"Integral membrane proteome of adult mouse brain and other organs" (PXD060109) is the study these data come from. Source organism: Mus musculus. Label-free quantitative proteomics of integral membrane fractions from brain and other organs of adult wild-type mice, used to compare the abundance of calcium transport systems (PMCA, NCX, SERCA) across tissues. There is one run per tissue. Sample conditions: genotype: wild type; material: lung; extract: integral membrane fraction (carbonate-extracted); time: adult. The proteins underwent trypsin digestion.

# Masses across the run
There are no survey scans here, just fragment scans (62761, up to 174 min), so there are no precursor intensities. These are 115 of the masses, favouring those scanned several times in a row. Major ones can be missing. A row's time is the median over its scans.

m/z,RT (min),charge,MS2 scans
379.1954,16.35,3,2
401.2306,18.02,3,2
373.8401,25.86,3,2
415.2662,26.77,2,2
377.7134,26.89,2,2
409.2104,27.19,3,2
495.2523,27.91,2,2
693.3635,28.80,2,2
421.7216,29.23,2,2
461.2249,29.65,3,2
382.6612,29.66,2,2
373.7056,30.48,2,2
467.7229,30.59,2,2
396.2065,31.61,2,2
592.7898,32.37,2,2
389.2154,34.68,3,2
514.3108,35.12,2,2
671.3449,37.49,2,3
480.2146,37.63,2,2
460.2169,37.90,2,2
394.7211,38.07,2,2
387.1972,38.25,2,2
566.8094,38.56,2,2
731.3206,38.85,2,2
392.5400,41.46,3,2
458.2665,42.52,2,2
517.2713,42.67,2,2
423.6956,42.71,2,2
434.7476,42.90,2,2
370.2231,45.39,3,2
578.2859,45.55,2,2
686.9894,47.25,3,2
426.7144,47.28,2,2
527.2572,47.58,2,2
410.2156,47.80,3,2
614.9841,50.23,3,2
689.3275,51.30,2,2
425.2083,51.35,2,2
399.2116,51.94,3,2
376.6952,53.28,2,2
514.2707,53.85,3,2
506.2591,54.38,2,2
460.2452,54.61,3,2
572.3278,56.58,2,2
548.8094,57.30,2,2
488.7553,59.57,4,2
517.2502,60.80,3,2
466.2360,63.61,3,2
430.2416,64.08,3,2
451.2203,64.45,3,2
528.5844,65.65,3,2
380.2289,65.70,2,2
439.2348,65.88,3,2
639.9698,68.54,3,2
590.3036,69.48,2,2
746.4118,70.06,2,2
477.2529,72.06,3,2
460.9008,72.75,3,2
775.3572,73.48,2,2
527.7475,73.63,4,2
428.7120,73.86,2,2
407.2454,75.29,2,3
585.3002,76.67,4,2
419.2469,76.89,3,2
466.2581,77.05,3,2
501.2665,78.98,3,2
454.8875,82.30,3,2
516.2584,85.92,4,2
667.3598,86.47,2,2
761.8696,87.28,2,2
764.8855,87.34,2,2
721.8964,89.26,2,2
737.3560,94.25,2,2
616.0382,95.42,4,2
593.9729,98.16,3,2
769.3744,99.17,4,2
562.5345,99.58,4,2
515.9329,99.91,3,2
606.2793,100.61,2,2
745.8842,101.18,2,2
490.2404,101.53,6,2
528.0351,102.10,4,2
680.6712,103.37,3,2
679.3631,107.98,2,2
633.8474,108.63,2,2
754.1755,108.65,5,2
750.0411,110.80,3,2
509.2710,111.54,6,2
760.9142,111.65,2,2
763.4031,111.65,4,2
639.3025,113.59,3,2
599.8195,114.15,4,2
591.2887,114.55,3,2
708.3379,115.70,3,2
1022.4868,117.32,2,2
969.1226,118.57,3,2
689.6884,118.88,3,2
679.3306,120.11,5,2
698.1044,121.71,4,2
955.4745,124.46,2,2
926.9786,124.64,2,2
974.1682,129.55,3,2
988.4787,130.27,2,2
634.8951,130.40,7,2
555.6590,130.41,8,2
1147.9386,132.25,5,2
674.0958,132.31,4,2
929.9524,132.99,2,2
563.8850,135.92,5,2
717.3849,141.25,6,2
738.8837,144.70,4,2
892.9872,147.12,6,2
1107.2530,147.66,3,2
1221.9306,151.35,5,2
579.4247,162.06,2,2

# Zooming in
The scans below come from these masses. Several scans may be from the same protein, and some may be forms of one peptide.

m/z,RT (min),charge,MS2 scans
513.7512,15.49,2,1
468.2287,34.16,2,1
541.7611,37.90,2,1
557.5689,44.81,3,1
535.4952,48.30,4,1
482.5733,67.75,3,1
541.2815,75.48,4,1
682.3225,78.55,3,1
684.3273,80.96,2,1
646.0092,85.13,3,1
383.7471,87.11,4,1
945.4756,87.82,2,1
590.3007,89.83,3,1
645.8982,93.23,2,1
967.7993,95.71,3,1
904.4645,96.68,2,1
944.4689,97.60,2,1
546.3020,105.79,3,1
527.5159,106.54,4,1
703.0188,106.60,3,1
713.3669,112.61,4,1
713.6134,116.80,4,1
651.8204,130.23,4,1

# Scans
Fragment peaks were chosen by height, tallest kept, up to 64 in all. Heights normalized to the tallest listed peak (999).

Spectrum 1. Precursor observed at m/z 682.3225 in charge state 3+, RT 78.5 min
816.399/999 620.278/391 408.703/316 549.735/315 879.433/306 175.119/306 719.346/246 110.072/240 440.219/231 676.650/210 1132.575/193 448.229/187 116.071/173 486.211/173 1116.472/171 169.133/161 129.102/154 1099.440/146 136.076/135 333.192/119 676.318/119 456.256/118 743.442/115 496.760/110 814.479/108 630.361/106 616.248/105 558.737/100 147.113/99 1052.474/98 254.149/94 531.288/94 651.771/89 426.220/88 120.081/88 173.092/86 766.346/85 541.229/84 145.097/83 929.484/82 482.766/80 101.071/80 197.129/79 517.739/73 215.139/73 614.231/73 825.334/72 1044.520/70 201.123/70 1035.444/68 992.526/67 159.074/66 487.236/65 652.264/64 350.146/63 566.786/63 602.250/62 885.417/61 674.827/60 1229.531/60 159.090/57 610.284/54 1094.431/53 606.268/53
Top candidate: QM[+15.9949]ARPGGEGTDLPVGDWSR
Estimated confidence: 0.90
Peak assignments: 175.119 -> y1+ | 448.229 -> y3+ | 620.278 -> y5+ | 719.346 -> y6+ | 816.399 -> y7+ | 408.703 -> y7++ | 929.484 -> y8+ | 1116.472 -> b11+ | 558.737 -> b11++ | 486.211 -> b4-NH3+ | 1052.474 -> b11-CH4SO+ | 1099.440 -> b11-NH3+ | 549.735 -> b11-H2O++ | 101.071 -> a1+ | 676.318 -> prec-H2O+++ | 676.650 -> prec-NH3+++ | 159.074 -> GT internal | 169.133 -> PV-CO internal | 197.129 -> PV internal | 254.149 -> PVG internal | 159.090 -> imm. W

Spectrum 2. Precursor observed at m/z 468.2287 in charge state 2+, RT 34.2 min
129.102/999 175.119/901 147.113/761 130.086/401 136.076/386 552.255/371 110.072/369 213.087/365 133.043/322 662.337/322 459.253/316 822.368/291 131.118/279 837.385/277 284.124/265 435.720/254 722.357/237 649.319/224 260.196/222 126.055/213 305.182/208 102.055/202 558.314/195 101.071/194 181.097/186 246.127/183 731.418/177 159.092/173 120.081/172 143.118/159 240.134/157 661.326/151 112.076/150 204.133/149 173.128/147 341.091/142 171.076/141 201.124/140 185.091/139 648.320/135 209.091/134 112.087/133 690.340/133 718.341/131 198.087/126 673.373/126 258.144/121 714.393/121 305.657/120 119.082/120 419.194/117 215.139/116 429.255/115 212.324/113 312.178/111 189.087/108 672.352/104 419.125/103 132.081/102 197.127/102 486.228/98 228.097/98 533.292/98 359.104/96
Top candidate: LC[+57.0215]EEVTGK
Estimated confidence: 0.99
Peak assignments: 147.113 -> y1+ | 204.133 -> y2+ | 305.182 -> y3+ | 533.292 -> y5+ | 662.337 -> y6+ | 822.368 -> y7+ | 129.102 -> y1-H2O+ | 130.086 -> y1-NH3+ | 258.144 -> y5-H2O++ | 246.127 -> a2+ | 102.055 -> imm. E | 133.043 -> imm. C(cam)

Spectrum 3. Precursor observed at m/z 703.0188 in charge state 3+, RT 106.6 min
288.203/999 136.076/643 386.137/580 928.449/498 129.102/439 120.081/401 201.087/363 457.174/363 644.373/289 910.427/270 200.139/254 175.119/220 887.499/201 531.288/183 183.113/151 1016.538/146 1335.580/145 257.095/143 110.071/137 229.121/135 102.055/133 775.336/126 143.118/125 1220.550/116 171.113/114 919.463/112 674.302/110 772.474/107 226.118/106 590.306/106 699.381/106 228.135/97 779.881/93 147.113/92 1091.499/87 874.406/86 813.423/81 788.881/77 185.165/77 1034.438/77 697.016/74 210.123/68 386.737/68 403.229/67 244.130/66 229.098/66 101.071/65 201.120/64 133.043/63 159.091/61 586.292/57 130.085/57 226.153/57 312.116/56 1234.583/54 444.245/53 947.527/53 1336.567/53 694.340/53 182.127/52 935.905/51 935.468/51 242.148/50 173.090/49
Top candidate: NIRDSLNDYEDKLQDLR
Estimated confidence: 0.99
Peak assignments: 175.119 -> y1+ | 288.203 -> y2+ | 403.229 -> y3+ | 531.288 -> y4+ | 644.373 -> y5+ | 772.474 -> y6+ | 386.737 -> y6++ | 887.499 -> y7+ | 444.245 -> y7++ | 1016.538 -> y8+ | 590.306 -> y9++ | 228.135 -> b2+ | 586.292 -> b5+ | 699.381 -> b6+ | 813.423 -> b7+ | 928.449 -> b8+ | 1091.499 -> b9+ | 1220.550 -> b10+ | 1335.580 -> b11+ | 788.881 -> b13++ | 910.427 -> b15++ | 210.123 -> b2-H2O+ | 779.881 -> b13-H2O++ | 200.139 -> a2+ | 697.016 -> prec-H2O+++ | 229.121 -> DL internal | 242.148 -> LQ internal | 244.130 -> DK internal | 101.071 -> imm. Q | 102.055 -> imm. E | 136.076 -> imm. Y

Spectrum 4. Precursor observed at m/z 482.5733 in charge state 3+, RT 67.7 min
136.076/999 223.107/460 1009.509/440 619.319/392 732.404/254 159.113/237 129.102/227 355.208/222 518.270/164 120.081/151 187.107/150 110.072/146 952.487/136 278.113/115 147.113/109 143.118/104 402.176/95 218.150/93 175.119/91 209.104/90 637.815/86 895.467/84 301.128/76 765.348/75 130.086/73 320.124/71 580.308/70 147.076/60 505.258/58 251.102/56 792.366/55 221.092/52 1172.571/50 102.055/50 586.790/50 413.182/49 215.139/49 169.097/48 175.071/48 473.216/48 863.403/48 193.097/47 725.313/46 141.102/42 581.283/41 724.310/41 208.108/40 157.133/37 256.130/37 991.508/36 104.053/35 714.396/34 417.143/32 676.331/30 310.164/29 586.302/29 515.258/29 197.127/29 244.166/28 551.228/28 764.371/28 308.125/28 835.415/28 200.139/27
Top candidate: VSSYGGYLTYHAK
Estimated confidence: 0.99
Peak assignments: 147.113 -> y1+ | 218.150 -> y2+ | 355.208 -> y3+ | 518.270 -> y4+ | 619.319 -> y5+ | 310.164 -> y5++ | 732.404 -> y6+ | 895.467 -> y7+ | 952.487 -> y8+ | 1009.509 -> y9+ | 505.258 -> y9++ | 1172.571 -> y10+ | 586.790 -> y10++ | 187.107 -> b2+ | 129.102 -> y1-H2O+ | 130.086 -> y1-NH3+ | 200.139 -> y2-H2O+ | 714.396 -> y6-H2O+ | 169.097 -> b2-H2O+ | 256.130 -> b3-H2O+ | 159.113 -> a2+ | 147.076 -> SS-CO internal | 175.071 -> SS internal | 193.097 -> YG-CO internal | 197.127 -> LT-H2O internal | 209.104 -> HA internal | 215.139 -> LT internal | 221.092 -> YG internal | 223.107 -> SY-CO internal | 251.102 -> SY internal | 278.113 -> YGG internal | 301.128 -> YH internal | 308.125 -> SYG internal | 402.176 -> TYH internal | 473.216 -> TYHA internal | 515.258 -> LTYH internal | 110.072 -> imm. H | 136.076 -> imm. Y

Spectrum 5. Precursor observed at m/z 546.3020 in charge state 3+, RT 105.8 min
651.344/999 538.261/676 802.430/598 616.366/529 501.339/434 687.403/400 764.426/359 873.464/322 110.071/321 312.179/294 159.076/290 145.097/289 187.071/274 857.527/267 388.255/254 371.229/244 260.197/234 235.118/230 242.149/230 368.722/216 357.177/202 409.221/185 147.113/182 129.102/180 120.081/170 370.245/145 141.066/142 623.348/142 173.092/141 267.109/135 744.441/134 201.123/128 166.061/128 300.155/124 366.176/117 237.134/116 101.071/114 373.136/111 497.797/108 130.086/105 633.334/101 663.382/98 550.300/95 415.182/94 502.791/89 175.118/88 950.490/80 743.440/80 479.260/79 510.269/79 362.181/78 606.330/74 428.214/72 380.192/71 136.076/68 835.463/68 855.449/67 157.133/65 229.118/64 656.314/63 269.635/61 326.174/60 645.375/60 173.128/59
Top candidate: TAVHELLADADIQLK
Estimated confidence: 0.99
Peak assignments: 147.113 -> y1+ | 260.197 -> y2+ | 388.255 -> y3+ | 501.339 -> y4+ | 616.366 -> y5+ | 687.403 -> y6+ | 802.430 -> y7+ | 873.464 -> y8+ | 173.092 -> b2+ | 409.221 -> b4+ | 538.261 -> b5+ | 269.635 -> b5++ | 651.344 -> b6+ | 326.174 -> b6++ | 764.426 -> b7+ | 835.463 -> b8+ | 950.490 -> b9+ | 129.102 -> y1-H2O+ | 130.086 -> y1-NH3+ | 370.245 -> y3-H2O+ | 371.229 -> y3-NH3+ | 855.449 -> y8-H2O+ | 606.330 -> y11-NH3++ | 633.334 -> b6-H2O+ | 145.097 -> a2+ | 510.269 -> a5+ | 623.348 -> a6+ | 159.076 -> AD-CO internal | 187.071 -> AD internal | 201.123 -> DI-CO internal | 229.118 -> DI internal | 237.134 -> VH internal | 242.149 -> IQ internal | 267.109 -> HE internal | 300.155 -> LAD internal | 357.177 -> DIQ internal | 362.181 -> HEL-H2O internal | 366.176 -> VHE internal | 373.136 -> ADAD internal | 380.192 -> HEL internal | 415.182 -> DADI internal | 428.214 -> ADIQ internal | 479.260 -> VHEL internal | 101.071 -> imm. Q | 110.071 -> imm. H

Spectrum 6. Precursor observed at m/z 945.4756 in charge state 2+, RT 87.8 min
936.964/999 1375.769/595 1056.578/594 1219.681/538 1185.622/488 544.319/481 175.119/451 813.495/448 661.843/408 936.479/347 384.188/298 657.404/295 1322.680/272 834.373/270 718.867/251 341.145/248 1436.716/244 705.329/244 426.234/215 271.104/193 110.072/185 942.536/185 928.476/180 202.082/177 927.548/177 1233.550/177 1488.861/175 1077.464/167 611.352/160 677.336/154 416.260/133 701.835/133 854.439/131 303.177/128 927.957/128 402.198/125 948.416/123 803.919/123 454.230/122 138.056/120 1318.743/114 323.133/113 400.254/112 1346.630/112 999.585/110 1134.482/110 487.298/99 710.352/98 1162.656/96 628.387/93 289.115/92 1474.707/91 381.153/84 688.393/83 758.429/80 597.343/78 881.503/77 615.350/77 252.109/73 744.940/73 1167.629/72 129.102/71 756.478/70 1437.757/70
Top candidate: [-17.0265]-QATGINHENEGVLGAIQR
Estimated confidence: 0.99
Peak assignments: 175.119 -> y1+ | 303.177 -> y2+ | 416.260 -> y3+ | 487.298 -> y4+ | 544.319 -> y5+ | 657.404 -> y6+ | 756.478 -> y7+ | 813.495 -> y8+ | 942.536 -> y9+ | 1056.578 -> y10+ | 1185.622 -> y11+ | 1322.680 -> y12+ | 661.843 -> y12++ | 1436.716 -> y13+ | 718.867 -> y13++ | 803.919 -> y15++ | 854.439 -> y16++ | 341.145 -> b4+ | 454.230 -> b5+ | 705.329 -> b7+ | 834.373 -> b8+ | 948.416 -> b9+ | 1077.464 -> b10+ | 1134.482 -> b11+ | 1233.550 -> b12+ | 1346.630 -> b13+ | 710.352 -> y13-NH3++ | 323.133 -> b4-H2O+ | 426.234 -> a5+ | 677.336 -> a7+ | 936.479 -> prec-H2O++ | 936.964 -> prec-NH3++ | 252.109 -> NH internal | 381.153 -> NHE internal | 110.072 -> imm. H

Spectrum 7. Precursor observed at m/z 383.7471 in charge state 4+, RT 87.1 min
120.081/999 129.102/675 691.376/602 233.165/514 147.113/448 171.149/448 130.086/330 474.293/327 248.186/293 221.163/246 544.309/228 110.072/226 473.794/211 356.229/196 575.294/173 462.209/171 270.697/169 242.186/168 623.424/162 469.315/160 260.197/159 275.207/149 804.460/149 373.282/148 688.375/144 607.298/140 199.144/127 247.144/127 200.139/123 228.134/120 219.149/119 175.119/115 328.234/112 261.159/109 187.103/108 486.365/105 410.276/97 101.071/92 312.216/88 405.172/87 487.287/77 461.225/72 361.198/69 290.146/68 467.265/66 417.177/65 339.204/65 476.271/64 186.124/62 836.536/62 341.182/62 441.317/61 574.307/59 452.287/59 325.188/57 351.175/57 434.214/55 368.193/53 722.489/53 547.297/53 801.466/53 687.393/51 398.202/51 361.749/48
Top candidate: IKNIVQNVHILLK
Estimated confidence: 0.99
Peak assignments: 147.113 -> y1+ | 260.197 -> y2+ | 373.282 -> y3+ | 486.365 -> y4+ | 623.424 -> y5+ | 312.216 -> y5++ | 722.489 -> y6+ | 361.749 -> y6++ | 836.536 -> y7+ | 242.186 -> b2+ | 356.229 -> b3+ | 469.315 -> b4+ | 129.102 -> y1-H2O+ | 130.086 -> y1-NH3+ | 339.204 -> b3-NH3+ | 452.287 -> b4-NH3+ | 328.234 -> a3+ | 441.317 -> a4+ | 351.175 -> NVH internal | 101.071 -> imm. Q | 110.072 -> imm. H
Apparently also in the isolation window: VVFIFGPDKK (3+), giving 199.144 -> b2+ | 275.207 -> y2+ | 487.287 -> y4+ | 544.309 -> y5+ | 691.376 -> y6+ | 804.460 -> y7+

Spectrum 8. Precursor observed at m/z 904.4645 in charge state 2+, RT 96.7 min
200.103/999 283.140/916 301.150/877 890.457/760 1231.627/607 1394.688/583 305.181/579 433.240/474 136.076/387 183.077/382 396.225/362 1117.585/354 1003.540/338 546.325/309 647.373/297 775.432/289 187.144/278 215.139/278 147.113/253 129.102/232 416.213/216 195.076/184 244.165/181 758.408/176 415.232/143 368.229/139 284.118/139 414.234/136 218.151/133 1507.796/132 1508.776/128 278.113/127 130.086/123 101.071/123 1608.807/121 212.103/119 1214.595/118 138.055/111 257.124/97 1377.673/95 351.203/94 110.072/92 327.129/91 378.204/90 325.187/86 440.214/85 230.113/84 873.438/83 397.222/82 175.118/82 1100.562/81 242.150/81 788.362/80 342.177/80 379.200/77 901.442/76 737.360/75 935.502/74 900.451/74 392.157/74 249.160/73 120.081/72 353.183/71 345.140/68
Top candidate: AQTLYNNIDQTIQSAK
Estimated confidence: 0.99
Peak assignments: 147.113 -> y1+ | 218.151 -> y2+ | 305.181 -> y3+ | 433.240 -> y4+ | 546.325 -> y5+ | 647.373 -> y6+ | 775.432 -> y7+ | 890.457 -> y8+ | 1003.540 -> y9+ | 1117.585 -> y10+ | 1231.627 -> y11+ | 1394.688 -> y12+ | 1608.807 -> y14+ | 200.103 -> b2+ | 301.150 -> b3+ | 414.234 -> b4+ | 129.102 -> y1-H2O+ | 130.086 -> y1-NH3+ | 415.232 -> y4-H2O+ | 416.213 -> y4-NH3+ | 758.408 -> y7-NH3+ | 873.438 -> y8-NH3+ | 1100.562 -> y10-NH3+ | 1214.595 -> y11-NH3+ | 1377.673 -> y12-NH3+ | 183.077 -> b2-NH3+ | 283.140 -> b3-H2O+ | 396.225 -> b4-H2O+ | 788.362 -> b7-NH3+ | 900.451 -> b8-H2O+ | 901.442 -> b8-NH3+ | 187.144 -> TL-CO internal | 212.103 -> QT-H2O internal | 215.139 -> TL internal | 230.113 -> QT internal | 242.150 -> IQ internal | 278.113 -> YN internal | 327.129 -> DQT-H2O internal | 342.177 -> NNI internal | 345.140 -> DQT internal | 378.204 -> TLY internal | 392.157 -> YNN internal | 101.071 -> imm. Q | 136.076 -> imm. Y

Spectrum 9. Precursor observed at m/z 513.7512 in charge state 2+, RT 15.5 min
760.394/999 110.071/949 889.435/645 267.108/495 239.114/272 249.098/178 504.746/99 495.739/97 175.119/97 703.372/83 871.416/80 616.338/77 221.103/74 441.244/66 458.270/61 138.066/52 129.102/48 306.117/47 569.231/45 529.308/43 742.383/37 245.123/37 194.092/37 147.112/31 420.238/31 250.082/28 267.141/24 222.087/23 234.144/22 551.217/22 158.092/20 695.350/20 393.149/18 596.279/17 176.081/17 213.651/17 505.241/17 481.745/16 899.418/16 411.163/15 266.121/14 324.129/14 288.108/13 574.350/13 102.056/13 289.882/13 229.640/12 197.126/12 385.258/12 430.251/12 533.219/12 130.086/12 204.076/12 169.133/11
Top candidate: HEGSSAPVSR
Estimated confidence: 0.99
Peak assignments: 175.119 -> y1+ | 458.270 -> y4+ | 529.308 -> y5+ | 616.338 -> y6+ | 703.372 -> y7+ | 760.394 -> y8+ | 889.435 -> y9+ | 267.108 -> b2+ | 324.129 -> b3+ | 411.163 -> b4+ | 569.231 -> b6+ | 158.092 -> y1-NH3+ | 245.123 -> y2-NH3+ | 441.244 -> y4-NH3+ | 742.383 -> y8-H2O+ | 249.098 -> b2-H2O+ | 306.117 -> b3-H2O+ | 393.149 -> b4-H2O+ | 551.217 -> b6-H2O+ | 239.114 -> a2+ | 504.746 -> prec-H2O++ | 505.241 -> prec-NH3++ | 169.133 -> PV-CO internal | 197.126 -> PV internal | 102.056 -> imm. E | 110.071 -> imm. H

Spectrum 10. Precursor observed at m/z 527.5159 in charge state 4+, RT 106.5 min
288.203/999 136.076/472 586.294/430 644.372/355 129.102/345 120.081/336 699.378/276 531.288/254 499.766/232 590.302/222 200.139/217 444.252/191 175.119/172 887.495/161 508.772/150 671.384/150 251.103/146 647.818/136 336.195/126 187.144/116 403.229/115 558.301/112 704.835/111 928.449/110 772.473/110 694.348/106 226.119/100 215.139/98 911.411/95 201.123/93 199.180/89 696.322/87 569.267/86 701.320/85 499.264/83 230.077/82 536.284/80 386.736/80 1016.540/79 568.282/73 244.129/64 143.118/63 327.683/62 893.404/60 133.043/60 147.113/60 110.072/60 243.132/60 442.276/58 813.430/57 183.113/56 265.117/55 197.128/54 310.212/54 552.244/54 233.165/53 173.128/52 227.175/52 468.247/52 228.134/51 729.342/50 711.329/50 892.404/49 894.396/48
Same neutral mass as scan 3, in a different charge state and at about the same time. Shared peaks include scan 3's y4+, y5+, y6+, y6++, y7+, y7++, y8+ and y9++.
Top candidate: NIRDSLNDYEDKLQDLR
Estimated confidence: 0.99
Peak assignments: 175.119 -> y1+ | 288.203 -> y2+ | 403.229 -> y3+ | 531.288 -> y4+ | 644.372 -> y5+ | 772.473 -> y6+ | 386.736 -> y6++ | 887.495 -> y7+ | 444.252 -> y7++ | 1016.540 -> y8+ | 508.772 -> y8++ | 590.302 -> y9++ | 647.818 -> y10++ | 704.835 -> y11++ | 228.134 -> b2+ | 499.264 -> b4+ | 586.294 -> b5+ | 699.378 -> b6+ | 928.449 -> b8+ | 499.766 -> y8-H2O++ | 696.322 -> y11-NH3++ | 568.282 -> b5-H2O+ | 569.267 -> b5-NH3+ | 200.139 -> a2+ | 558.301 -> a5+ | 671.384 -> a6+ | 173.128 -> SL-CO internal | 183.113 -> SL-H2O internal | 201.123 -> SL internal | 230.077 -> ND internal | 244.129 -> DK internal | 136.076 -> imm. Y

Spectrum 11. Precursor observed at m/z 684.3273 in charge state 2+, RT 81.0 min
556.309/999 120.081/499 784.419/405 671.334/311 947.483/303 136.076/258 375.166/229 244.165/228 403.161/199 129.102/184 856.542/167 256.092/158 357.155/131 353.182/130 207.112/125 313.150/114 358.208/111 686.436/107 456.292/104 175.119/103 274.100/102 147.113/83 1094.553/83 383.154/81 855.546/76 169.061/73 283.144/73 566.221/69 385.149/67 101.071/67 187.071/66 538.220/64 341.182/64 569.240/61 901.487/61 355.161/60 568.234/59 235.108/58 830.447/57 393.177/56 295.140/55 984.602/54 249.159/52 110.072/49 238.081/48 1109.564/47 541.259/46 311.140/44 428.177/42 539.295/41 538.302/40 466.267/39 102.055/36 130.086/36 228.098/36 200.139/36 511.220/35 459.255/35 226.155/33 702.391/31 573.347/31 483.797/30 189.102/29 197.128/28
Top candidate: EGSFYLDPTNPK
Estimated confidence: 0.99
Peak assignments: 147.113 -> y1+ | 244.165 -> y2+ | 358.208 -> y3+ | 459.255 -> y4+ | 556.309 -> y5+ | 671.334 -> y6+ | 784.419 -> y7+ | 947.483 -> y8+ | 1094.553 -> y9+ | 187.071 -> b2+ | 274.100 -> b3+ | 129.102 -> y1-H2O+ | 130.086 -> y1-NH3+ | 226.155 -> y2-H2O+ | 341.182 -> y3-NH3+ | 538.302 -> y5-H2O+ | 169.061 -> b2-H2O+ | 256.092 -> b3-H2O+ | 403.161 -> b4-H2O+ | 566.221 -> b5-H2O+ | 102.055 -> a1+ | 207.112 -> SF-CO internal | 235.108 -> SF internal | 283.144 -> FY-CO internal | 295.140 -> PTN-H2O internal | 311.140 -> FY internal | 313.150 -> PTN internal | 428.177 -> DPTN internal | 120.081 -> imm. F | 136.076 -> imm. Y

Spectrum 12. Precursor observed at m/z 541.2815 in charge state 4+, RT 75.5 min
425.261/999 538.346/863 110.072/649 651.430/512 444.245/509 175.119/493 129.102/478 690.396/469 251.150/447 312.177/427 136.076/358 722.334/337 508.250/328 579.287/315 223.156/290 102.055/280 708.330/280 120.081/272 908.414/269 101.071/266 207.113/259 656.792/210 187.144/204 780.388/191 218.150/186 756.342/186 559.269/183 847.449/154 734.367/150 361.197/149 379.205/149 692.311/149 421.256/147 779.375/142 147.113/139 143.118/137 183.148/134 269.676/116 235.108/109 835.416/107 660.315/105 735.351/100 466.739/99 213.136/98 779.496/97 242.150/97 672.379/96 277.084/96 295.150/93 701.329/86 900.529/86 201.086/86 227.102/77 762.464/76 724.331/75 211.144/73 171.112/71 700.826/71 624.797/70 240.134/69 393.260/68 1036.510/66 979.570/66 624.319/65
Top candidate: HLQEAEAEKM[+15.9949]EAQLLLHR
Estimated confidence: 0.99
Peak assignments: 175.119 -> y1+ | 312.177 -> y2+ | 425.261 -> y3+ | 213.136 -> y3++ | 538.346 -> y4+ | 269.676 -> y4++ | 651.430 -> y5+ | 979.570 -> y8+ | 251.150 -> b2+ | 379.205 -> b3+ | 508.250 -> b4+ | 579.287 -> b5+ | 708.330 -> b6+ | 779.375 -> b7+ | 908.414 -> b8+ | 1036.510 -> b9+ | 656.792 -> b11++ | 692.311 -> b12++ | 756.342 -> b13++ | 295.150 -> y2-NH3+ | 762.464 -> y6-NH3+ | 361.197 -> b3-H2O+ | 223.156 -> a2+ | 201.086 -> EA internal | 242.150 -> LQ internal | 277.084 -> M[+15.9949]E internal | 101.071 -> imm. Q | 102.055 -> imm. E | 110.072 -> imm. H
Apparently also in the isolation window: AVLHPTAPLYDPEAK (3+), giving 147.113 -> y1+ | 171.112 -> b2+ | 218.150 -> y2+ | 421.256 -> b4+ | 444.245 -> y4+ | 559.269 -> y5+ | 690.396 -> b7+ | 722.334 -> y6+ | 835.416 -> y7+ | 900.529 -> b9+

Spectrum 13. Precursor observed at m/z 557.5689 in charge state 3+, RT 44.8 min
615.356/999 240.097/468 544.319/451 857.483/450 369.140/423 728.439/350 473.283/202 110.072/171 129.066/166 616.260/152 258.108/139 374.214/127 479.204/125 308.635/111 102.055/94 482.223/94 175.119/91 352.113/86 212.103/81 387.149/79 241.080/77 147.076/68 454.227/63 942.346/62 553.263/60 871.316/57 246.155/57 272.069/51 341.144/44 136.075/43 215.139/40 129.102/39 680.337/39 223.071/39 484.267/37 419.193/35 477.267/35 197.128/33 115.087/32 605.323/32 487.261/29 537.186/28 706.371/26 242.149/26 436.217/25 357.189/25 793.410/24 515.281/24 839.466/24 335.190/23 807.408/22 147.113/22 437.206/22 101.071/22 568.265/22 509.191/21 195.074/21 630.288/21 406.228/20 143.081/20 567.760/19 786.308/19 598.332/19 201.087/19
Top candidate: C[+57.0215]Q[-17.0265]AGHYGNAIHGSC[+57.0215]R
Estimated confidence: 0.35
Peak assignments: 175.119 -> y1+ | 479.204 -> y4+ | 616.260 -> y5+ | 308.635 -> y5++ | 567.760 -> y10++ | 272.069 -> b2+ | 537.186 -> b5+ | 871.316 -> b8+ | 942.346 -> b9+ | 509.191 -> a5+ | 110.072 -> imm. H | 136.075 -> imm. Y | 568.265 -> y10++ iso1

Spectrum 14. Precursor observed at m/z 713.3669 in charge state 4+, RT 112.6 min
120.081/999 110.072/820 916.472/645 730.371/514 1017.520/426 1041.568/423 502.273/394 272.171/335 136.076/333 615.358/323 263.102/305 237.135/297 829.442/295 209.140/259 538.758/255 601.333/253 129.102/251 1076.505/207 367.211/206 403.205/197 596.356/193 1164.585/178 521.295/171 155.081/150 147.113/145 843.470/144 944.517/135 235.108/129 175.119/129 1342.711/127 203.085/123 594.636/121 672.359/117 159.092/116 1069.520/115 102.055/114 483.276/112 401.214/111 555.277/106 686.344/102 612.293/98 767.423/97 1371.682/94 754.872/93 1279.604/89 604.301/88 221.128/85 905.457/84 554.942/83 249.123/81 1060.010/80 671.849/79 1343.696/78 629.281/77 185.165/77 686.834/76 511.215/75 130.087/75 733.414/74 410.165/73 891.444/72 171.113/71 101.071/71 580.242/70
Top candidate: HVFVIHFYQAEHPGFPTEVIVNGGR
Estimated confidence: 0.99
Peak assignments: 175.119 -> y1+ | 403.205 -> y4+ | 502.273 -> y5+ | 615.358 -> y6+ | 843.470 -> y8+ | 944.517 -> y9+ | 1041.568 -> y10+ | 1342.711 -> y13+ | 237.135 -> b2+ | 483.276 -> b4+ | 596.356 -> b5+ | 733.414 -> b6+ | 367.211 -> b6++ | 1371.682 -> b11+ | 686.344 -> b11++ | 754.872 -> b12++ | 554.942 -> b14+++ | 905.457 -> b15++ | 1060.010 -> b18-H2O++ | 209.140 -> a2+ | 1343.696 -> a11+ | 155.081 -> PG internal | 101.071 -> imm. Q | 102.055 -> imm. E | 110.072 -> imm. H | 120.081 -> imm. F | 136.076 -> imm. Y | 555.277 -> b14+++ iso1
Apparently also in the isolation window: FDFTSVESIEPR (2+), giving 263.102 -> b2+ | 272.171 -> y2+ | 401.214 -> y3+ | 511.215 -> b4+ | 601.333 -> y5+ | 730.371 -> y6+ | 829.442 -> y7+ | 916.472 -> y8+ | 1017.520 -> y9+ | 1164.585 -> y10+

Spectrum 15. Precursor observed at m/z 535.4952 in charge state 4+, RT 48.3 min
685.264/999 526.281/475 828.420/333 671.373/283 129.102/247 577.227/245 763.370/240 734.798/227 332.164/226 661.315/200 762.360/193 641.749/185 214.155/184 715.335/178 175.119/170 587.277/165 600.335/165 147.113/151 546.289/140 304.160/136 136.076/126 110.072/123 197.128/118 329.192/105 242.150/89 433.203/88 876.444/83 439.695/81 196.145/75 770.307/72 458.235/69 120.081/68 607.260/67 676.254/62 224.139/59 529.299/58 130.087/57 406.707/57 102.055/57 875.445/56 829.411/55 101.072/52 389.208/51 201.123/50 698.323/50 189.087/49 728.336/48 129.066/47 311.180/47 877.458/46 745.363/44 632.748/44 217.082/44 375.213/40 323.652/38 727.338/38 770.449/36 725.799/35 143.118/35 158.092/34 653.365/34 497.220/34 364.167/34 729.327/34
Top candidate: KGTIEAAVSEC[+57.0215]DRDSGQC[+57.0215]R
Estimated confidence: 0.99
Peak assignments: 175.119 -> y1+ | 607.260 -> y5+ | 439.695 -> y7++ | 577.227 -> y9++ | 641.749 -> y10++ | 685.264 -> y11++ | 734.798 -> y12++ | 529.299 -> b5+ | 600.335 -> b6+ | 671.373 -> b7+ | 770.449 -> b8+ | 158.092 -> y1-NH3+ | 632.748 -> y10-H2O++ | 676.254 -> y11-H2O++ | 725.799 -> y12-H2O++ | 653.365 -> b7-H2O+ | 242.150 -> AAV internal | 101.072 -> imm. Q | 102.055 -> imm. E
Apparently also in the isolation window: NKHEAM[+15.9949]ITDLEER (3+), giving 304.160 -> y2+ | 433.203 -> y3+ | 546.289 -> y4+ | 661.315 -> y5+ | 762.360 -> y6+ | 875.445 -> y7+

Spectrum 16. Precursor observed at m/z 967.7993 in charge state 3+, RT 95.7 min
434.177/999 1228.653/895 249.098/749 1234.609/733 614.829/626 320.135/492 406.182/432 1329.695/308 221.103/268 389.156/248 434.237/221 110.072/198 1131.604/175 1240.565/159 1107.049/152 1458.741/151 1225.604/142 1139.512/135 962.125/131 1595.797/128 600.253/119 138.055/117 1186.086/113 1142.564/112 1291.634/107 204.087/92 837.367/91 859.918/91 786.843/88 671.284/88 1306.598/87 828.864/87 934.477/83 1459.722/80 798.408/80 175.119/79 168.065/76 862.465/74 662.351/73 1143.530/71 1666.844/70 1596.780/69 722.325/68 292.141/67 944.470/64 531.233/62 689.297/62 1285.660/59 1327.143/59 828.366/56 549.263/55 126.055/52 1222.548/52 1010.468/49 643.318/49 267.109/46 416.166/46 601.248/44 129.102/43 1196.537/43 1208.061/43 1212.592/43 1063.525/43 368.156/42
Top candidate: [-17.0265]-QHANPSASC[+57.0215]VSLAHETPPTASILDATSR
Estimated confidence: 0.99
Peak assignments: 175.119 -> y1+ | 434.237 -> y4+ | 549.263 -> y5+ | 662.351 -> y6+ | 862.465 -> y8+ | 1131.604 -> y11+ | 1228.653 -> y12+ | 614.829 -> y12++ | 1329.695 -> y13+ | 1458.741 -> y14+ | 1595.797 -> y15+ | 798.408 -> y15++ | 1666.844 -> y16+ | 1063.525 -> y20++ | 1107.049 -> y21++ | 1142.564 -> y22++ | 1186.086 -> y23++ | 1234.609 -> y24++ | 1291.634 -> y25++ | 1327.143 -> y26++ | 249.098 -> b2+ | 320.135 -> b3+ | 434.177 -> b4+ | 531.233 -> b5+ | 689.297 -> b7+ | 1306.598 -> b13+ | 722.325 -> b14++ | 786.843 -> b15++ | 837.367 -> b16++ | 1225.604 -> y24-H2O++ | 416.166 -> b4-H2O+ | 600.253 -> b6-H2O+ | 601.248 -> b6-NH3+ | 671.284 -> b7-H2O+ | 828.366 -> b16-H2O++ | 828.864 -> b16-NH3++ | 221.103 -> a2+ | 292.141 -> a3+ | 406.182 -> a4+ | 962.125 -> prec-NH3+++ | 267.109 -> HE internal | 368.156 -> HET internal | 110.072 -> imm. H

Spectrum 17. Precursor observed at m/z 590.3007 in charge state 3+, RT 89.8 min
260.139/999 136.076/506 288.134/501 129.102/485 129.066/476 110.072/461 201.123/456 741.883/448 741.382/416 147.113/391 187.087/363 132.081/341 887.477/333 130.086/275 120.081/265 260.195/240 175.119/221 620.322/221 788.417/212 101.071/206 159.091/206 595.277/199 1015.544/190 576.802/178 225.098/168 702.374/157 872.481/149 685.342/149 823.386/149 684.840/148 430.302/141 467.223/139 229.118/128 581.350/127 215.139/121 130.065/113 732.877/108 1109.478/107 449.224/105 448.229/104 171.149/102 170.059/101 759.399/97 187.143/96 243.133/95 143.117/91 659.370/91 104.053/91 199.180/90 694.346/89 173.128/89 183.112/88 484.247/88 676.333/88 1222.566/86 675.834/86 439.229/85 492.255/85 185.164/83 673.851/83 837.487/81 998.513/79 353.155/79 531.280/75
Top candidate: TWLESHQVENN[+0.9840]GLLK
Estimated confidence: 0.85
Competing matches: TWLESHQVEN[+0.9840]NGLLK, probability 0.10
Peak assignments (best match): 147.113 -> y1+ | 260.195 -> y2+ | 187.143 -> y3++ | 430.302 -> y4+ | 659.370 -> y6+ | 788.417 -> y7+ | 887.477 -> y8+ | 1015.544 -> y9+ | 576.802 -> y10++ | 620.322 -> y11++ | 684.840 -> y12++ | 741.382 -> y13++ | 288.134 -> b2+ | 129.102 -> y1-H2O+ | 130.086 -> y1-NH3+ | 998.513 -> y9-NH3+ | 675.834 -> y12-H2O++ | 676.333 -> y12-NH3++ | 732.877 -> y13-NH3++ | 260.139 -> a2+ | 201.123 -> VE-CO internal | 215.139 -> LE-CO internal | 225.098 -> SH internal | 229.118 -> VE internal | 243.133 -> LE internal | 353.155 -> SHQ internal | 467.223 -> LESH internal | 101.071 -> imm. Q | 110.072 -> imm. H | 159.091 -> imm. W | 685.342 -> y12++ iso1 | 741.883 -> y13++ iso1

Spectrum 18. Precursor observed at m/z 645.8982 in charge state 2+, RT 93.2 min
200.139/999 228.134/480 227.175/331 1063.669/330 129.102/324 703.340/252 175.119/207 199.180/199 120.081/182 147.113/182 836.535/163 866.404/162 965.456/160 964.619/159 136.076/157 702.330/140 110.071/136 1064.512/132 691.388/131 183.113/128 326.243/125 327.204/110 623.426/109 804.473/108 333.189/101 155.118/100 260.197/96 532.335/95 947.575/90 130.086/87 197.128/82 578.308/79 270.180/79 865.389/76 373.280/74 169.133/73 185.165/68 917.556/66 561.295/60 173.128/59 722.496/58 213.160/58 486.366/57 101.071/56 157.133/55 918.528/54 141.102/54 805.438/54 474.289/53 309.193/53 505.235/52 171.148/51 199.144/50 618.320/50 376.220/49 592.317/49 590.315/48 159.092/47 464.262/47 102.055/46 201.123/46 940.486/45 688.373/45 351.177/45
Compared with scan 7, this peptide measures about 241.18 Da lighter. Shared peaks include that scan's y1+, y2+, y3+, y4+, y5+, y6+ and y7+. Moved by the same mass: scan 7's b4+ to 228.134 (b2+ here).
Top candidate: NIVQNVHILLK
Estimated confidence: 0.99
Peak assignments: 147.113 -> y1+ | 260.197 -> y2+ | 373.280 -> y3+ | 486.366 -> y4+ | 623.426 -> y5+ | 722.496 -> y6+ | 836.535 -> y7+ | 1063.669 -> y9+ | 532.335 -> y9++ | 228.134 -> b2+ | 327.204 -> b3+ | 805.438 -> b7+ | 918.528 -> b8+ | 129.102 -> y1-H2O+ | 130.086 -> y1-NH3+ | 947.575 -> y8-NH3+ | 474.289 -> y8-NH3++ | 309.193 -> b3-H2O+ | 200.139 -> a2+ | 185.165 -> IV-CO internal | 199.180 -> IL-CO internal | 213.160 -> IV internal | 227.175 -> IL internal | 351.177 -> NVH internal | 464.262 -> NVHI internal | 101.071 -> imm. Q | 110.071 -> imm. H

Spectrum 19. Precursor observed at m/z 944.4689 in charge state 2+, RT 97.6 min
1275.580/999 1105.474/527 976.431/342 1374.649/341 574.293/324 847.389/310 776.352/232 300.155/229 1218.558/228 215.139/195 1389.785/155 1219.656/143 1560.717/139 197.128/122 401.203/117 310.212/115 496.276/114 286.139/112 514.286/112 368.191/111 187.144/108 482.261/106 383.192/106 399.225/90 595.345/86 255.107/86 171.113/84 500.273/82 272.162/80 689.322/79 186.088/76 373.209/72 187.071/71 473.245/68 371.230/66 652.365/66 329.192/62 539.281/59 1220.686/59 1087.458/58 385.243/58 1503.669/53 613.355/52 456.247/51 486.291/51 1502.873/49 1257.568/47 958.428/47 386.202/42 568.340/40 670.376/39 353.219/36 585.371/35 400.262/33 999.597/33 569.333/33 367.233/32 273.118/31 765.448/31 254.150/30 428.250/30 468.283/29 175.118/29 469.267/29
Top candidate: LTLGEVGLEEASDTGSGPR
Estimated confidence: 0.99
Peak assignments: 175.118 -> y1+ | 329.192 -> y3+ | 473.245 -> y5+ | 574.293 -> y6+ | 689.322 -> y7+ | 776.352 -> y8+ | 847.389 -> y9+ | 976.431 -> y10+ | 1105.474 -> y11+ | 1218.558 -> y12+ | 1275.580 -> y13+ | 1374.649 -> y14+ | 1560.717 -> y16+ | 215.139 -> b2+ | 385.243 -> b4+ | 514.286 -> b5+ | 613.355 -> b6+ | 670.376 -> b7+ | 958.428 -> y10-H2O+ | 1087.458 -> y11-H2O+ | 1257.568 -> y13-H2O+ | 197.128 -> b2-H2O+ | 310.212 -> b3-H2O+ | 367.233 -> b4-H2O+ | 496.276 -> b5-H2O+ | 595.345 -> b6-H2O+ | 652.365 -> b7-H2O+ | 765.448 -> b8-H2O+ | 187.144 -> a2+ | 486.291 -> a5+ | 171.113 -> LG internal | 187.071 -> GE internal | 254.150 -> TLG-H2O internal | 272.162 -> TLG internal | 286.139 -> GEV internal | 300.155 -> LGE internal | 399.225 -> LGEV internal | 401.203 -> TLGE internal

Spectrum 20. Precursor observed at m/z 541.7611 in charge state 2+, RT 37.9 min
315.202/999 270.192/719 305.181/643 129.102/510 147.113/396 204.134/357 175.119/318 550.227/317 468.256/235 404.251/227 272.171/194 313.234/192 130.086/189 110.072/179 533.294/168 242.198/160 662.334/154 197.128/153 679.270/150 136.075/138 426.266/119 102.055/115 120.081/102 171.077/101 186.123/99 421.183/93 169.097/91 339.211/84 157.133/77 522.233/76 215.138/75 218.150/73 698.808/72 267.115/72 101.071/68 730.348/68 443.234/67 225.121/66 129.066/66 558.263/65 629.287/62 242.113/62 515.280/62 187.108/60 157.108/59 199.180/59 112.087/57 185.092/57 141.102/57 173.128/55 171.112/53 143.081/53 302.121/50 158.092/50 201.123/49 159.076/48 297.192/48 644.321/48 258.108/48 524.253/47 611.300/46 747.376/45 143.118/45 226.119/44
Relative to scan 2, this peptide measures about 147.06 Da heavier. Recurring here: that scan's y1+, y2+, y3+, y5+ and y6+.
Top candidate: RLC[+47.9847]EEVTGK
Estimated confidence: 0.90
Peak assignments: 147.113 -> y1+ | 204.134 -> y2+ | 305.181 -> y3+ | 404.251 -> y4+ | 533.294 -> y5+ | 662.334 -> y6+ | 270.192 -> b2+ | 421.183 -> b3+ | 550.227 -> b4+ | 679.270 -> b5+ | 129.102 -> y1-H2O+ | 130.086 -> y1-NH3+ | 186.123 -> y2-H2O+ | 187.108 -> y2-NH3+ | 515.280 -> y5-H2O+ | 644.321 -> y6-H2O+ | 242.198 -> a2+ | 522.233 -> a4+ | 159.076 -> TG internal | 173.128 -> VT-CO internal | 201.123 -> VT internal | 102.055 -> imm. E | 112.087 -> imm. R-NH3

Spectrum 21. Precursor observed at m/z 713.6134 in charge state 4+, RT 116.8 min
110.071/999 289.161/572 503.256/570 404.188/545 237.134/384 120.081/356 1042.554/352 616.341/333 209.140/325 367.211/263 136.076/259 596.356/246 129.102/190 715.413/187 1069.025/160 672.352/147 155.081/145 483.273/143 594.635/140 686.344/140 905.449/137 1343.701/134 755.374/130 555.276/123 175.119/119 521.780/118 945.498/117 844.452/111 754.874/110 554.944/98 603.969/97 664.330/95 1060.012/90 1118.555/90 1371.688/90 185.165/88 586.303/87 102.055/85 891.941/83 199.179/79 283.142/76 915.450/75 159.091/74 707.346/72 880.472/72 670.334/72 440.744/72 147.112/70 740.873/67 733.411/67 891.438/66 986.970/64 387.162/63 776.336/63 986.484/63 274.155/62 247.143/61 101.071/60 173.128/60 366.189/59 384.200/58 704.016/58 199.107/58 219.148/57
Against scan 14, this peptide measures about 0.99 Da heavier. Shared peaks include scan 14's b6+, b6++, b11+, b11++, b12++, b14+++, b15++ and y1+. Moved by the same mass: that scan's y4+ to 404.188, y5+ to 503.256, y6+ to 616.341, y8+ to 844.452, y9+ to 945.498.
Top candidate: HVFVIHFYQAEHPGFPTEVIVN[+0.9840]GGR
Estimated confidence: 0.99
Peak assignments: 175.119 -> y1+ | 289.161 -> y3+ | 404.188 -> y4+ | 503.256 -> y5+ | 616.341 -> y6+ | 715.413 -> y7+ | 844.452 -> y8+ | 945.498 -> y9+ | 1042.554 -> y10+ | 521.780 -> y10++ | 1343.701 -> y13+ | 672.352 -> y13++ | 740.873 -> y14++ | 986.484 -> y18++ | 1060.012 -> y19++ | 237.134 -> b2+ | 384.200 -> b3+ | 483.273 -> b4+ | 596.356 -> b5+ | 733.411 -> b6+ | 367.211 -> b6++ | 880.472 -> b7+ | 440.744 -> b7++ | 586.303 -> b9++ | 1371.688 -> b11+ | 686.344 -> b11++ | 754.874 -> b12++ | 554.944 -> b14+++ | 905.449 -> b15++ | 603.969 -> b15+++ | 1069.025 -> b18++ | 1118.555 -> b19++ | 387.162 -> y4-NH3+ | 366.189 -> b3-H2O+ | 209.140 -> a2+ | 155.081 -> PG internal | 199.107 -> PT internal | 219.148 -> VF-CO internal | 247.143 -> VF internal | 101.071 -> imm. Q | 102.055 -> imm. E | 110.071 -> imm. H | 120.081 -> imm. F | 136.076 -> imm. Y | 555.276 -> b14+++ iso1 | 755.374 -> b12++ iso1

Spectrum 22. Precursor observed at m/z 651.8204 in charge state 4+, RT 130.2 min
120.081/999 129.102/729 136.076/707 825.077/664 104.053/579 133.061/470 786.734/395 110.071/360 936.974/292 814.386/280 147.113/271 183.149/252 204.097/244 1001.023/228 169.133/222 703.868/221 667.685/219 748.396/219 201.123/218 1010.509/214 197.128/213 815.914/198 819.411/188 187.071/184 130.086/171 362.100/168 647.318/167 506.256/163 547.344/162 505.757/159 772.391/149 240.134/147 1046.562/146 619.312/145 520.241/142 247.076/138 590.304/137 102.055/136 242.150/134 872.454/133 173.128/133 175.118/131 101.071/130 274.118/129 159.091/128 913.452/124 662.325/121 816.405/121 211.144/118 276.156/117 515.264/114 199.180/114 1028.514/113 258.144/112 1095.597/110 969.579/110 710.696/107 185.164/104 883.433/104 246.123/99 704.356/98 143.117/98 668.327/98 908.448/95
Top candidate: MDDLEKELSHLNREFETLQEK
Estimated confidence: 0.99
Peak assignments: 147.113 -> y1+ | 276.156 -> y2+ | 590.304 -> y9++ | 647.318 -> y10++ | 703.868 -> y11++ | 772.391 -> y12++ | 515.264 -> y12+++ | 815.914 -> y13++ | 872.454 -> y14++ | 936.974 -> y15++ | 1001.023 -> y16++ | 667.685 -> y16+++ | 710.696 -> y17+++ | 748.396 -> y18+++ | 786.734 -> y19+++ | 825.077 -> y20+++ | 247.076 -> b2+ | 362.100 -> b3+ | 129.102 -> y1-H2O+ | 130.086 -> y1-NH3+ | 258.144 -> y2-H2O+ | 173.128 -> LS-CO internal | 201.123 -> LS internal | 242.150 -> LQ internal | 101.071 -> imm. Q | 102.055 -> imm. E | 104.053 -> imm. M | 110.071 -> imm. H | 120.081 -> imm. F

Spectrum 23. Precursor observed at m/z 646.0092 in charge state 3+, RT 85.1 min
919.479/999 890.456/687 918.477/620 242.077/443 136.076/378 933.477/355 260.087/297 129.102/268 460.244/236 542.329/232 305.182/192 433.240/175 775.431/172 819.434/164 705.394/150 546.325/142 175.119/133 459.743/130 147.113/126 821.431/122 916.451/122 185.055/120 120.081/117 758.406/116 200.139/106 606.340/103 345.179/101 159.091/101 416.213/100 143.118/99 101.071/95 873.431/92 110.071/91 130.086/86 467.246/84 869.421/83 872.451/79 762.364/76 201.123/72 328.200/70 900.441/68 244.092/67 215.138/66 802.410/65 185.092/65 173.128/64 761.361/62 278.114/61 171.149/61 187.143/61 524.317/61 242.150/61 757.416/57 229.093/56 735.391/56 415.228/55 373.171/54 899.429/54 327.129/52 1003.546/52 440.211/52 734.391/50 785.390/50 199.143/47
Against scan 8, this peptide measures about 128.09 Da heavier. Recurring here: that scan's y1+, y3+, y4+, y5+, y7+, y8+ and y9+. Moved by the same mass: scan 8's b2+ to 328.200 (b3+ here), b4+ to 542.329 (b5+ here).
Top candidate: KAQTLYNNIDQTIQSAK
Estimated confidence: 0.99
Peak assignments: 147.113 -> y1+ | 305.182 -> y3+ | 433.240 -> y4+ | 546.325 -> y5+ | 775.431 -> y7+ | 890.456 -> y8+ | 1003.546 -> y9+ | 200.139 -> b2+ | 328.200 -> b3+ | 542.329 -> b5+ | 705.394 -> b6+ | 819.434 -> b7+ | 933.477 -> b8+ | 467.246 -> b8++ | 129.102 -> y1-H2O+ | 130.086 -> y1-NH3+ | 201.123 -> y2-NH3+ | 415.228 -> y4-H2O+ | 416.213 -> y4-NH3+ | 757.416 -> y7-H2O+ | 758.406 -> y7-NH3+ | 872.451 -> y8-H2O+ | 873.431 -> y8-NH3+ | 524.317 -> b5-H2O+ | 802.410 -> b7-NH3+ | 916.451 -> b8-NH3+ | 187.143 -> TL-CO internal | 215.138 -> TL internal | 229.093 -> NN internal | 242.150 -> IQ internal | 244.092 -> DQ internal | 278.114 -> YN internal | 101.071 -> imm. Q | 136.076 -> imm. Y
Apparently also in the isolation window: DSGLPSQGLNFR (2+), giving 175.119 -> y1+ | 260.087 -> b3+ | 373.171 -> b4+ | 734.391 -> y6+ | 821.431 -> y7+ | 918.477 -> y8+

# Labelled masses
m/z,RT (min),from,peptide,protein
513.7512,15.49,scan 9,HEGSSAPVSR,Lama3
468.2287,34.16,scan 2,LC[+57.0215]EEVTGK,Lama3
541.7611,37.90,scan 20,RLC[+47.9847]EEVTGK,Lama3
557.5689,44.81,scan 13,C[+57.0215]Q[-17.0265]AGHYGNAIHGSC[+57.0215]R (only a guess),"Lama3, if the peptide is right"
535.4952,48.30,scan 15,KGTIEAAVSEC[+57.0215]DRDSGQC[+57.0215]R,Lama3
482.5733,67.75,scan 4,VSSYGGYLTYHAK,Lama3
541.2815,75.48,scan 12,HLQEAEAEKM[+15.9949]EAQLLLHR,Lama3
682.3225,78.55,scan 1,QM[+15.9949]ARPGGEGTDLPVGDWSR,Lama3
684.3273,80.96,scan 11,EGSFYLDPTNPK,Lama3
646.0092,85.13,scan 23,KAQTLYNNIDQTIQSAK,Lama3
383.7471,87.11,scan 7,IKNIVQNVHILLK,Lama3
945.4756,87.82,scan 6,[-17.0265]-QATGINHENEGVLGAIQR,Lama3
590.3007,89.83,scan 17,TWLESHQVENN[+0.9840]GLLK (site uncertain),Lama3
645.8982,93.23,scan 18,NIVQNVHILLK,Lama3
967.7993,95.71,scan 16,[-17.0265]-QHANPSASC[+57.0215]VSLAHETPPTASILDATSR,Lama3
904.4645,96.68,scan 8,AQTLYNNIDQTIQSAK,Lama3
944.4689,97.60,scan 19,LTLGEVGLEEASDTGSGPR,Lama3
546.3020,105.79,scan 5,TAVHELLADADIQLK,Lama3
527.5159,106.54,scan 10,NIRDSLNDYEDKLQDLR,Lama3
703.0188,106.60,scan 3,NIRDSLNDYEDKLQDLR,Lama3
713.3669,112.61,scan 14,HVFVIHFYQAEHPGFPTEVIVNGGR,Lama3
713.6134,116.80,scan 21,HVFVIHFYQAEHPGFPTEVIVN[+0.9840]GGR,Lama3
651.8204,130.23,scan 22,MDDLEKELSHLNREFETLQEK,Lama3

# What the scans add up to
- Scans 1, 2, 3, 4, 5, 6, 7, 8, 9, 10, 11, 12, 14, 15, 16, 17, 18, 19, 20, 21, 22 and 23: 20 peptides of Laminin subunit alpha-3 (Lama3, Q61789). These scans cover residues 1009-1023, 1059-1086, 1124-1148, 1314-1322, 1358-1376, 1437-1448, 1526-1538, 1591-1600, 1626-1644, 1885-1905, 1912-1928, 1934-1965, 1985-2002, 2005-2036 and 2048-2065 of its 3330 residues. Scan 13 may belong here too.